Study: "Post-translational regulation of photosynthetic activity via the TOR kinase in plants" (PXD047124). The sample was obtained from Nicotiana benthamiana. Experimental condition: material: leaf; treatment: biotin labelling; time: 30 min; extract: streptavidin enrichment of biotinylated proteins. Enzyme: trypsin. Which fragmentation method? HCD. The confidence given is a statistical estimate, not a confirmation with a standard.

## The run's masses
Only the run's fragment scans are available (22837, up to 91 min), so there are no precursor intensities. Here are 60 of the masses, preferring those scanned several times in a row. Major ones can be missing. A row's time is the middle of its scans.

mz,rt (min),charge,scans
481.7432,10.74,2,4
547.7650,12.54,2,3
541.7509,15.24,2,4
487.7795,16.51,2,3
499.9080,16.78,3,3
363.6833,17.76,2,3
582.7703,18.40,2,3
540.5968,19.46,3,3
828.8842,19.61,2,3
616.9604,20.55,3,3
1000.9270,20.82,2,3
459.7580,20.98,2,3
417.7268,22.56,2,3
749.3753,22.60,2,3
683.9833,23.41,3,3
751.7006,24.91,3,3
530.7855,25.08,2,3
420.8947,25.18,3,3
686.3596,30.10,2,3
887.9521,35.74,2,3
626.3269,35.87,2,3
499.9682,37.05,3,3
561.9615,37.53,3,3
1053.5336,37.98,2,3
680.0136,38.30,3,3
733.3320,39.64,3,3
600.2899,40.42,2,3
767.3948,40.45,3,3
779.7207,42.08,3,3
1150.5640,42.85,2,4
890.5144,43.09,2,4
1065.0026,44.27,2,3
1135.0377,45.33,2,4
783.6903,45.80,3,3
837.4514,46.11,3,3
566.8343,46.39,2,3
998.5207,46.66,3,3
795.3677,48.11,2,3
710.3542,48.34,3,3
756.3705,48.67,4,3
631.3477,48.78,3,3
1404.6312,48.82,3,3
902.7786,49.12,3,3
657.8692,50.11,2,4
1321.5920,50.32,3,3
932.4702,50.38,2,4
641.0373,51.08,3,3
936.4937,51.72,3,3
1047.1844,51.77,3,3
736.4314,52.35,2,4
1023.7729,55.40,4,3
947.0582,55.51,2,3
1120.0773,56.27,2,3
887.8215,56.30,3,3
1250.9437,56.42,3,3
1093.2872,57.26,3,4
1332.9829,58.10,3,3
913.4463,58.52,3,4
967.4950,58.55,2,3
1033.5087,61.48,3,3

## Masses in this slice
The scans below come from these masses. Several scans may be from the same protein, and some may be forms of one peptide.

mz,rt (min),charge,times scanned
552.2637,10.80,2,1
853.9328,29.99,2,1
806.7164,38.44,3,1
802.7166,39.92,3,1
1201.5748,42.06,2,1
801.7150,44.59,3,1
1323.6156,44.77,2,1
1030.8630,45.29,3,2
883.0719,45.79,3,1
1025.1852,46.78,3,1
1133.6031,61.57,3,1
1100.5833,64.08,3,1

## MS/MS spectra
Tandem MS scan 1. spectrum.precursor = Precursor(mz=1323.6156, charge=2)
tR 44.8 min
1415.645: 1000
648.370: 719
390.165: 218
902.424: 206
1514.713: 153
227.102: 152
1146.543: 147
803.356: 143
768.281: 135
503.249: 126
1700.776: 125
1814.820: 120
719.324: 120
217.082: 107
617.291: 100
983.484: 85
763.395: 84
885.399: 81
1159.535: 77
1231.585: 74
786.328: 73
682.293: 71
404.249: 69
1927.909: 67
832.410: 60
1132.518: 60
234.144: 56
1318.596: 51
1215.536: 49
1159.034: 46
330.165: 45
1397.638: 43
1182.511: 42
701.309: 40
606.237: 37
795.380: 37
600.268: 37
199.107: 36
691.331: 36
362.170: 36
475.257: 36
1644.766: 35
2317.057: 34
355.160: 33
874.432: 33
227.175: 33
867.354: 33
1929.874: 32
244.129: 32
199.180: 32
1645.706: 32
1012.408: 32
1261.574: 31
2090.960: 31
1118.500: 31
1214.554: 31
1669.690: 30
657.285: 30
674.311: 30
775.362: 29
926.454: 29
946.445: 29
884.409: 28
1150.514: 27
Fragment matches:
234.144,y2
404.249,y4
648.370,y6
763.395,y7
926.454,y8
983.484,y9
1146.543,y10
1261.574,y11
1318.596,y12
1415.645,y13
1514.713,y14
1700.776,y16
1814.820,y17
1927.909,y18
2090.960,y19
2317.057,y21
1159.034,y21 2+
217.082,b2
330.165,b3
719.324,b6
832.410,b7
946.445,b8
1132.518,b10
1231.585,b11
1397.638,y13-H2O
1150.514,y21-NH3 2+
701.309,b6-H2O
1214.554,b11-NH3
691.331,a6
199.107,int(PE-CO)
227.102,int(PE)
390.165,int(PEY)
503.249,int(IPEY)
617.291,int(PEYLN)
674.311,int(PEYLNG)
1159.535,y21 2+ isotope
Peptide candidates:
1. SEIPEYLNGEVPGDYGYDPFGLSK: 99%
Protein: Chlorophyll a-b binding protein, chloroplastic (LOC104230300, A0A1U7WVM1, Nicotiana sylvestris)

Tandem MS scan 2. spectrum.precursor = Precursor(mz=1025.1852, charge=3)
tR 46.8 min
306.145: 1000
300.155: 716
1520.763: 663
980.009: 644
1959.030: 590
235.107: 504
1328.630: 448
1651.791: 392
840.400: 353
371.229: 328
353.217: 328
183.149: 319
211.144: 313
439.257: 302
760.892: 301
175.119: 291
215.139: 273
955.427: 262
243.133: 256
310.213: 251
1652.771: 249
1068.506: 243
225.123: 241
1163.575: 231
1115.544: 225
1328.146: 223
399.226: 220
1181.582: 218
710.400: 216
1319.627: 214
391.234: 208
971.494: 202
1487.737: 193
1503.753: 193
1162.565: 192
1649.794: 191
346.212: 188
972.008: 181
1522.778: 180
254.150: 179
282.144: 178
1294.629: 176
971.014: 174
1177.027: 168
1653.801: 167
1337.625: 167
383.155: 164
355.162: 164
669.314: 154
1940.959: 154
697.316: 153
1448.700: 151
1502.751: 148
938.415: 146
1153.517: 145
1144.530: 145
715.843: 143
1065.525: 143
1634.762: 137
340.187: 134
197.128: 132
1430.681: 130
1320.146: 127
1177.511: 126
Fragment matches:
175.119,y1
840.400,y7
955.427,y8
1068.506,y9
1181.582,y10
1520.763,y13
760.892,y13 2+
1649.794,y14
1959.030,y17
980.009,y17 2+
1328.146,y24 2+
235.107,b2
306.145,b3
1115.544,b11
938.415,y8-NH3
1163.575,y10-H2O
1502.751,y13-H2O
1503.753,y13-NH3
971.014,y17-H2O 2+
971.494,y17-NH3 2+
1319.627,y24-NH3 2+
183.149,int(PI-CO)
197.128,int(VP)
211.144,int(PI)
215.139,int(EI-CO)
225.123,int(EI-H2O)
243.133,int(EI)
310.213,int(LVP)
340.187,int(PEI)
383.155,int(DN[Ammonia-loss]GL)
399.226,int(LLDG)
439.257,int(PIVE)
Peptide candidates:
1. YAAISQDN[Ammonia-loss]GLVPIVEPEILLDGEHNIDR: 25%
2. YAAISQ[Ammonia-loss]DNGLVPIVEPEILLDGEHNIDR: 10%
Protein: Fructose-bisphosphate aldolase (LOC107767559, A0A1S3XQ62, Nicotiana tabacum), if the peptide is right

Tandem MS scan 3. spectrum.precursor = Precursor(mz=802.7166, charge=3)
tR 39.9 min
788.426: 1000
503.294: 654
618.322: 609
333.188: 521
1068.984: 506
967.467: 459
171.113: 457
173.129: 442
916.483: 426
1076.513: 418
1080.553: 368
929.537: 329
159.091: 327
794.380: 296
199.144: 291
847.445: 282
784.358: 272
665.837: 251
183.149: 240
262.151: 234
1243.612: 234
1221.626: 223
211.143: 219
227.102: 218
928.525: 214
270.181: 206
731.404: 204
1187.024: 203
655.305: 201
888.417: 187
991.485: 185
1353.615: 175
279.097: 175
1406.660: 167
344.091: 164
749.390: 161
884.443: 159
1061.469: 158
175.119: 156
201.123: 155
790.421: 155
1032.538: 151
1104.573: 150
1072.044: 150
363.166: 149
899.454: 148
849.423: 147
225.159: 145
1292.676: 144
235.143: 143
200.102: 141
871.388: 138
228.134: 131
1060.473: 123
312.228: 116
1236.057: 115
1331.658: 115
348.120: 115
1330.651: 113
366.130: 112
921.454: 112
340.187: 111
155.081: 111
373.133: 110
Fragment matches:
175.119,y1
262.151,y2
333.188,y3
503.294,y5
618.322,y6
731.404,y7
788.426,y8
916.483,y9
1076.513,y10
1353.615,y12
1068.984,y20 2+
171.113,b2
270.181,b3
899.454,y9-NH3
1060.473,y20-NH3 2+
183.149,int(PL-CO)
211.143,int(PL)
159.091,imm W
Peptide candidates:
1. GLVPLAGSNDESW[Trp->Kynurenin]C[Carbamidomethyl]QGLDGLASR: 85%
Protein: Fructose-bisphosphate aldolase (LOC107767559, A0A1S3XQ62, Nicotiana tabacum)

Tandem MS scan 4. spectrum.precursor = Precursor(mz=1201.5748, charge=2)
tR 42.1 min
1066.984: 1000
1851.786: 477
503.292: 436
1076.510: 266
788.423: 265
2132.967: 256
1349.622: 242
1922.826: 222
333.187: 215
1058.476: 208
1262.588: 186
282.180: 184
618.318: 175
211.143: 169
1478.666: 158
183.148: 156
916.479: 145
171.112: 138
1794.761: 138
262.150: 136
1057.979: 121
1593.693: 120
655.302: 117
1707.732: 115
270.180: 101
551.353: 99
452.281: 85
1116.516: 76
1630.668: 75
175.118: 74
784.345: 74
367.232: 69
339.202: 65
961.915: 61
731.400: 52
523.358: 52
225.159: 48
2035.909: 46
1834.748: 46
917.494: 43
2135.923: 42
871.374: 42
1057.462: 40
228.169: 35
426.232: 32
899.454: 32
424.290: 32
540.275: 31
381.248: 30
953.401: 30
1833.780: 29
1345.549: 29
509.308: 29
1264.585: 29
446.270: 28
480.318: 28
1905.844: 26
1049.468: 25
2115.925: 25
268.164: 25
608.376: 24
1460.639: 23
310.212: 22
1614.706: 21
Against scan 3, this peptide measures about 3.99 Da lighter. The peaks in common include that scan's y2, y3, y5, y6, y7, y8, y9 and y10. Moved by the same mass, divided by the ion's charge: scan 3's y12 to 1349.622, y20 2+ to 1066.984.
Fragment matches:
175.118,y1
262.150,y2
333.187,y3
446.270,y4
503.292,y5
618.318,y6
731.400,y7
788.423,y8
916.479,y9
1076.510,y10
1262.588,y11
1349.622,y12
1478.666,y13
1593.693,y14
1707.732,y15
1794.761,y16
1851.786,y17
1922.826,y18
961.915,y18 2+
2035.909,y19
2132.967,y20
1066.984,y20 2+
1116.516,y21 2+
171.112,b2
270.180,b3
367.232,b4
480.318,b5
551.353,b6
608.376,b7
1614.706,b15
899.454,y9-NH3
1833.780,y17-H2O
1834.748,y17-NH3
953.401,y18-NH3 2+
2115.925,y20-NH3
1057.979,y20-H2O 2+
1058.476,y20-NH3 2+
523.358,a6
183.148,int(PL-CO)
211.143,int(PL)
282.180,int(PLA)
310.212,int(LVP)
339.202,int(PLAG)
381.248,int(VPLA)
426.232,int(PLAGS)
540.275,int(PLAGSN)
Peptide candidates:
1. GLVPLAGSNDESWC[Carbamidomethyl]QGLDGLASR: 99%
Protein: Fructose-bisphosphate aldolase (LOC107767559, A0A1S3XQ62, Nicotiana tabacum)

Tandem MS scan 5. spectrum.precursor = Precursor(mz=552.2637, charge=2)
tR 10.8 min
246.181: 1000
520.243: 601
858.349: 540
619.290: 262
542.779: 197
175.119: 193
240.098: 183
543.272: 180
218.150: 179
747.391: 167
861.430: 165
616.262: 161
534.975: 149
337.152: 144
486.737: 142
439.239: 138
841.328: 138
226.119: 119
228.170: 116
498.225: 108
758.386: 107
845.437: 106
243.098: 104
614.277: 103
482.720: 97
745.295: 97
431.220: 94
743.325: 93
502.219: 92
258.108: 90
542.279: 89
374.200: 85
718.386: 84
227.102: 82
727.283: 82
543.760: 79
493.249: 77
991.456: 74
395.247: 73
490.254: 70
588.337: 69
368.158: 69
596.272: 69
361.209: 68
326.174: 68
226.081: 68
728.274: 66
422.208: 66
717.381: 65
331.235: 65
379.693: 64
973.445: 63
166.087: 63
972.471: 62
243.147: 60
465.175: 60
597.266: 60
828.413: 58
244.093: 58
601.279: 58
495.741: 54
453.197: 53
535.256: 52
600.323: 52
Fragment matches:
246.181,y2
361.209,y3
490.254,y4
619.290,y5
747.391,y6
374.200,y6 2+
861.430,y7
431.220,y7 2+
495.741,y8 2+
243.098,b2
614.277,b5
743.325,b6
858.349,b7
228.170,y2-H2O
601.279,y5-H2O
972.471,y8-H2O
973.445,y8-NH3
486.737,y8-H2O 2+
596.272,b5-H2O
841.328,b7-NH3
226.081,int(EN-H2O)
243.147,int(NK)
244.093,int(EN)
Peptide candidates:
1. [Acetyl]-AENKEEDVK: 99%
Protein: Aquaporin PIP1-5 (LOC104229197, A0A1U7WNC6, Nicotiana sylvestris)

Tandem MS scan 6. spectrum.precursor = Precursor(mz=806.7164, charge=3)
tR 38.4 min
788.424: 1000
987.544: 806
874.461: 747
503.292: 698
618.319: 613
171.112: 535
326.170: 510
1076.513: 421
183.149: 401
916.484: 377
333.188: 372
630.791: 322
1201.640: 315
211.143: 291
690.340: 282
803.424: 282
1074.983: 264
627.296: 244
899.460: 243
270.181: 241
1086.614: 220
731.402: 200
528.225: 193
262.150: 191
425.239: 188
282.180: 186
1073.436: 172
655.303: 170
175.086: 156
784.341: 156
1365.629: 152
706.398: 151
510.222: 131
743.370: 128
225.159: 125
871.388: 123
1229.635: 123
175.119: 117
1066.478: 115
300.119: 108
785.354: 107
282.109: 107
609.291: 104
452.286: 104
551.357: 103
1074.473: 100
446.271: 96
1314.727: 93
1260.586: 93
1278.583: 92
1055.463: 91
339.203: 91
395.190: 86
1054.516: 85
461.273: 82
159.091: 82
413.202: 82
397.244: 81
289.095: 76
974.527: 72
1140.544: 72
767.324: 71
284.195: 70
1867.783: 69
Against scan 4, this peptide measures about 15.99 Da heavier. Recurring here: scan 4's y3, y4, y5, y6, y7, y8, y9 and y10. Shifted by that mass, divided by the ion's charge: scan 4's y11 to 1278.583, y12 to 1365.629, y17 to 1867.783, y20 2+ to 1074.983.
Fragment matches:
175.119,y1
262.150,y2
333.188,y3
446.271,y4
503.292,y5
618.319,y6
731.402,y7
788.424,y8
916.484,y9
1076.513,y10
1278.583,y11
1365.629,y12
1867.783,y17
1074.983,y20 2+
171.112,b2
270.181,b3
551.357,b6
1140.544,b12
899.460,y9-NH3
1260.586,y11-H2O
630.791,y11-H2O 2+
1066.478,y20-NH3 2+
183.149,int(PL-CO)
211.143,int(PL)
282.180,int(PLA)
289.095,int(C[Carbamidomethyl]Q)
339.203,int(PLAG)
159.091,imm W
Peptide candidates:
1. GLVPLAGSNDESW[Oxidation]C[Carbamidomethyl]QGLDGLASR: 90%
Protein: Fructose-bisphosphate aldolase (LOC107767559, A0A1S3XQ62, Nicotiana tabacum)

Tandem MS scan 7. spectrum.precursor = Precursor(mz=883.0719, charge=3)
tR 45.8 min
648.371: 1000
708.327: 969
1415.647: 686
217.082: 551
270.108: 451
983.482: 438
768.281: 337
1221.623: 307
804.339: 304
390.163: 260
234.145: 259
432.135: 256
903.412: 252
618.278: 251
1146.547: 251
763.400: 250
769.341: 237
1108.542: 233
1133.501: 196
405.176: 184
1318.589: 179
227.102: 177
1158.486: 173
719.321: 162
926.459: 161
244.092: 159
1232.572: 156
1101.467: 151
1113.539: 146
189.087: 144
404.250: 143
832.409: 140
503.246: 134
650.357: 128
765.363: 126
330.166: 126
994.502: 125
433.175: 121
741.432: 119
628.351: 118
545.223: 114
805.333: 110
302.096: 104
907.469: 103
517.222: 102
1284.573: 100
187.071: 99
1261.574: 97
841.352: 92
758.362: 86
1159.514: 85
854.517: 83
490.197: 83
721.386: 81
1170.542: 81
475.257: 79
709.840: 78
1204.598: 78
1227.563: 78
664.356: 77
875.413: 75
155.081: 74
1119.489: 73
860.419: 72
Relative to scan 1, this peptide measures about 0.98 Da heavier. The peaks in common include scan 1's y6, y7, y8, y9, y10, y11, y12 and y13. Shifted by that mass: scan 1's b10 to 1133.501, b11 to 1232.572.
Fragment matches:
234.145,y2
404.250,y4
648.371,y6
763.400,y7
926.459,y8
983.482,y9
1146.547,y10
1261.574,y11
1318.589,y12
1415.647,y13
708.327,y13 2+
217.082,b2
330.166,b3
719.321,b6
832.409,b7
1133.501,b10
1232.572,b11
189.087,a2
155.081,int(PG)
187.071,int(GE)
227.102,int(PE)
270.108,int(PGD)
302.096,int(N[Deamidated]GE)
390.163,int(PEY)
503.246,int(IPEY)
618.278,int(PEYLN[Deamidated])
Peptide candidates:
1. SEIPEYLN[Deamidated]GEVPGDYGYDPFGLSK: 95%
Protein: Chlorophyll a-b binding protein, chloroplastic (LOC104230300, A0A1U7WVM1, Nicotiana sylvestris)

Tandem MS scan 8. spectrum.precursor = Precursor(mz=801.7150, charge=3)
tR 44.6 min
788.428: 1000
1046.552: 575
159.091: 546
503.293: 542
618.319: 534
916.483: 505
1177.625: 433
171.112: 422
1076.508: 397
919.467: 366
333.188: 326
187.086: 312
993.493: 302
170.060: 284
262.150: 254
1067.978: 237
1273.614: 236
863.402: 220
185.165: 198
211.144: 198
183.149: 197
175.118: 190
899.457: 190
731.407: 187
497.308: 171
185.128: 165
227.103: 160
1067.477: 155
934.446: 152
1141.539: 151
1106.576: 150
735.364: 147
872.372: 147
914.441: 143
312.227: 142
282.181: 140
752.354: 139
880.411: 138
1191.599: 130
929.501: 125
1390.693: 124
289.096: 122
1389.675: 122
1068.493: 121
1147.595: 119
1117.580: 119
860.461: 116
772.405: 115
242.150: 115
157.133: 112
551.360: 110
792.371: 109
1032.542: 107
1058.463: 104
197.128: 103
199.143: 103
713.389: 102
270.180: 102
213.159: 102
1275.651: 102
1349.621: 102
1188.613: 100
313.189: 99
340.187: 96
Compared with scan 4, the neutral mass is about 0.99 Da heavier. Recurring here: scan 4's y3, y5, y6, y7, y8, y9, y10 and y12. Shifted by that mass, divided by the ion's charge: scan 4's y20 2+ to 1067.477.
Fragment matches:
175.118,y1
262.150,y2
333.188,y3
503.293,y5
618.319,y6
731.407,y7
788.428,y8
916.483,y9
1076.508,y10
1349.621,y12
1067.477,y20 2+
171.112,b2
270.180,b3
551.360,b6
1141.539,b12
713.389,y7-H2O
899.457,y9-NH3
1058.463,y20-H2O 2+
157.133,int(LA-CO)
183.149,int(PL-CO)
185.128,int(LA)
185.165,int(LV-CO)
197.128,int(VP)
211.144,int(PL)
213.159,int(LV)
242.150,int(LAG)
282.181,int(PLA)
289.096,int(C[Carbamidomethyl]Q)
159.091,imm W
1067.978,y20 2+ isotope
Peptide candidates:
1. GLVPLAGSN[Deamidated]DESWC[Carbamidomethyl]QGLDGLASR: 90%
Protein: Fructose-bisphosphate aldolase (LOC107767559, A0A1S3XQ62, Nicotiana tabacum)

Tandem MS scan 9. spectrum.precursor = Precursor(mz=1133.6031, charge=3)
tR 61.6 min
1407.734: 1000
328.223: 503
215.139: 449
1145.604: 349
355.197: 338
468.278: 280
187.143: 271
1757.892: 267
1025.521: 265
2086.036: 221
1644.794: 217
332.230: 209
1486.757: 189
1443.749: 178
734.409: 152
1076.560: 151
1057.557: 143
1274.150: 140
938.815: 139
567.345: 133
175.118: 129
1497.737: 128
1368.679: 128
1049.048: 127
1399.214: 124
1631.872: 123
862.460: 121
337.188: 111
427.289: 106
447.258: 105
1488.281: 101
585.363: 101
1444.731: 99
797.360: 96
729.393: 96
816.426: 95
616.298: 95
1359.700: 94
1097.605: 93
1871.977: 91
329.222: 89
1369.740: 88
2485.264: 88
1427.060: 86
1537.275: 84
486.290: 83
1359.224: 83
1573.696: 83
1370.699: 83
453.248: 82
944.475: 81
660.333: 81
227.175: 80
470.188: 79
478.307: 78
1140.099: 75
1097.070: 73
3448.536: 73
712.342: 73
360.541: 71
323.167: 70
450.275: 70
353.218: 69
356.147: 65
Fragment matches:
332.230,y3
447.258,y4
734.409,y7
862.460,y8
1025.521,y9
1368.679,y12
1497.737,y13
1644.794,y14
1757.892,y15
2086.036,y19
1274.150,y23 2+
1359.224,y25 2+
1407.734,y26 2+
1486.757,y28 2+
215.139,b2
328.223,b3
427.289,b4
585.363,b6
1399.214,y26-NH3 2+
567.345,b6-H2O
187.143,a2
227.175,int(LL)
355.197,int(VSAP)
453.248,int(PGLGQ)
Peptide candidates:
1. TLLVSAPGLGQYISGAILFEETLYQSTVDGKK: 99%
Protein: a variant or close relative of Fructose-bisphosphate aldolase (LOC107767559, A0A1S3XQ62, Nicotiana tabacum)

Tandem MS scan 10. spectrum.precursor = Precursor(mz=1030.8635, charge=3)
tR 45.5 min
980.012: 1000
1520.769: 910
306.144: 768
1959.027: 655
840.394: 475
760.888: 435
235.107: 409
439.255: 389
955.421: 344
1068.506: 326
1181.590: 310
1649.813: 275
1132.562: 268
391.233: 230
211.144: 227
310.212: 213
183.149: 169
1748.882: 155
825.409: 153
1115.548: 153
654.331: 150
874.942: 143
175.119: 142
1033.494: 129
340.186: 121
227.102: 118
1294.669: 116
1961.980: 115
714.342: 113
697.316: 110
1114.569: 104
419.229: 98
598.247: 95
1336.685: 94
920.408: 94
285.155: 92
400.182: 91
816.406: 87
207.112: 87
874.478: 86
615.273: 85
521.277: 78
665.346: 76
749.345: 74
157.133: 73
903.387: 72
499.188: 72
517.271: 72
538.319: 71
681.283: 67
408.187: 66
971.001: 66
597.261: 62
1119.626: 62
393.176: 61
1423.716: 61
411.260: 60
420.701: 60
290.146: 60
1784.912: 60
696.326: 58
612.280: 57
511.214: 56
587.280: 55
Fragment matches:
175.119,y1
290.146,y2
517.271,y4
654.331,y5
840.394,y7
420.701,y7 2+
955.421,y8
1068.506,y9
1181.590,y10
1294.669,y11
1423.716,y12
1520.769,y13
760.888,y13 2+
1649.813,y14
825.409,y14 2+
1748.882,y15
874.942,y15 2+
1959.027,y17
980.012,y17 2+
1336.685,y24 2+
235.107,b2
306.144,b3
419.229,b4
749.345,b7
920.408,b9
1033.494,b10
1132.562,b11
816.406,y14-H2O 2+
971.001,y17-H2O 2+
903.387,b9-NH3
207.112,a2
391.233,a4
183.149,int(PI-CO)
211.144,int(PI)
227.102,int(EP)
285.155,int(NGL)
310.212,int(LVP)
340.186,int(PEI)
400.182,int(DNGL)
439.255,int(PIVE)
665.346,int(PIVEPE)
Peptide candidates:
1. YAAISQDNGLVPIVEPEILLDGEHNIDR: 99%
Protein: Fructose-bisphosphate aldolase (LOC107767559, A0A1S3XQ62, Nicotiana tabacum)

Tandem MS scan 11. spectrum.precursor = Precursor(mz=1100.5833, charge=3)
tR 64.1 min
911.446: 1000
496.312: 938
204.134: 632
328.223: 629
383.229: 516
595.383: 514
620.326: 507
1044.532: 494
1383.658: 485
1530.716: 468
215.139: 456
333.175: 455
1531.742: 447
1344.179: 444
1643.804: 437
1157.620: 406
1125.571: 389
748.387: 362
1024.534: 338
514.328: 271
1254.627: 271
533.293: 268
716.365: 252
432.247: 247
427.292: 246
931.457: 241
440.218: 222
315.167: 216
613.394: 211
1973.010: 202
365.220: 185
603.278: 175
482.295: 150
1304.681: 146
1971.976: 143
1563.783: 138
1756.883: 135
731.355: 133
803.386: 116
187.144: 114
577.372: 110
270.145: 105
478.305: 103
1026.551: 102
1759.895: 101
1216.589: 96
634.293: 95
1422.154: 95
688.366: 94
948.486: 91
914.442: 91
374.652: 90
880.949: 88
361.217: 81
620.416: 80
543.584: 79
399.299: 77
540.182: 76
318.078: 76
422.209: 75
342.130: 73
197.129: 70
Fragment matches:
204.134,y2
333.175,y3
432.247,y4
533.293,y5
620.326,y6
748.387,y7
911.446,y8
1024.534,y9
1125.571,y10
1254.627,y11
1383.658,y12
1530.716,y13
1643.804,y14
1756.883,y15
1971.976,y18
1344.179,y25 2+
215.139,b2
328.223,b3
427.292,b4
514.328,b5
613.394,b6
315.167,y3-H2O
731.355,y7-NH3
197.129,b2-H2O
496.312,b5-H2O
595.383,b6-H2O
187.144,a2
399.299,a4
383.229,int(VSVP)
603.278,int(PGLGDY)
Peptide candidates:
1. TLLVSVPGLGDYISGAILFEETLYQSTVEGK: 99%
Protein: Fructose-bisphosphate aldolase (LOC107767559, A0A1S3XQ62, Nicotiana tabacum)

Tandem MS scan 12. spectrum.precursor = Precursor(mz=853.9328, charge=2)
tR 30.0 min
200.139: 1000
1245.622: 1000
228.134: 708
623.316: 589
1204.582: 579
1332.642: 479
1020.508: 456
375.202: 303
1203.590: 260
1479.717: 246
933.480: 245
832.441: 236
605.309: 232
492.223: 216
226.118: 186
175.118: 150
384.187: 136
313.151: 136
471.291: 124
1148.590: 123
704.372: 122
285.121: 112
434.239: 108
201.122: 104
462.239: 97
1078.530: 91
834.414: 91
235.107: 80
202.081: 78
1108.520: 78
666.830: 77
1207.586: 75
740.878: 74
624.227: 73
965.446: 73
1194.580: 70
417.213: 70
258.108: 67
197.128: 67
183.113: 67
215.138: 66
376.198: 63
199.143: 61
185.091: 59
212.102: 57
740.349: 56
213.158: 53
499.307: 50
Fragment matches:
492.223,y4
605.309,y5
704.372,y6
832.441,y8
933.480,y9
1020.508,y10
1148.590,y11
1245.622,y12
623.316,y12 2+
1332.642,y13
666.830,y13 2+
1479.717,y14
228.134,b2
375.202,b3
462.239,b4
200.139,a2
434.239,a4
185.091,int(SP)
213.158,int(VL)
226.118,int(PQ)
235.107,int(FS)
313.151,int(SPQ)
Peptide candidates:
1. NIFSPQSTGAVLC[Carbamidomethyl]GQK: 99%
Protein: Fruit protein pKIWI502 (LOC104229399, A0A1U7WSR1, Nicotiana sylvestris)

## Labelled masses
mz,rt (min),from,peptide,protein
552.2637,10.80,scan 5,[Acetyl]-AENKEEDVK,Aquaporin PIP1-5 (A0A1U7WNC6)
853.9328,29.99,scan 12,NIFSPQSTGAVLC[Carbamidomethyl]GQK,Fruit protein pKIWI502 (A0A1U7WSR1)
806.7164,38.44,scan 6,GLVPLAGSNDESW[Oxidation]C[Carbamidomethyl]QGLDGLASR,Fructose-bisphosphate aldolase (A0A1S3XQ62)
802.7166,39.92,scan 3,GLVPLAGSNDESW[Trp->Kynurenin]C[Carbamidomethyl]QGLDGLASR,Fructose-bisphosphate aldolase (A0A1S3XQ62)
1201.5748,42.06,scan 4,GLVPLAGSNDESWC[Carbamidomethyl]QGLDGLASR,Fructose-bisphosphate aldolase (A0A1S3XQ62)
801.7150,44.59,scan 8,GLVPLAGSN[Deamidated]DESWC[Carbamidomethyl]QGLDGLASR,Fructose-bisphosphate aldolase (A0A1S3XQ62)
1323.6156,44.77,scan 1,SEIPEYLNGEVPGDYGYDPFGLSK,"Chlorophyll a-b binding protein, chloroplastic (A0A1U7WVM1)"
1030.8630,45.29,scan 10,YAAISQDNGLVPIVEPEILLDGEHNIDR,Fructose-bisphosphate aldolase (A0A1S3XQ62)
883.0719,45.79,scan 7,SEIPEYLN[Deamidated]GEVPGDYGYDPFGLSK,"Chlorophyll a-b binding protein, chloroplastic (A0A1U7WVM1)"
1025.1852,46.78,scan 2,YAAISQDN[Ammonia-loss]GLVPIVEPEILLDGEHNIDR (only a guess),"Fructose-bisphosphate aldolase (A0A1S3XQ62), if the peptide is right"
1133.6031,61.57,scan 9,TLLVSAPGLGQYISGAILFEETLYQSTVDGKK,a variant or close relative of Fructose-bisphosphate aldolase (A0A1S3XQ62)
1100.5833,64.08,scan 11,TLLVSVPGLGDYISGAILFEETLYQSTVEGK,Fructose-bisphosphate aldolase (A0A1S3XQ62)

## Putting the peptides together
- Scans 3, 4, 6, 8, 9, 10 and 11: 4 peptides of Fructose-bisphosphate aldolase (LOC107767559, A0A1S3XQ62, Nicotiana tabacum) or of its close relatives. Scan 2 may belong here too.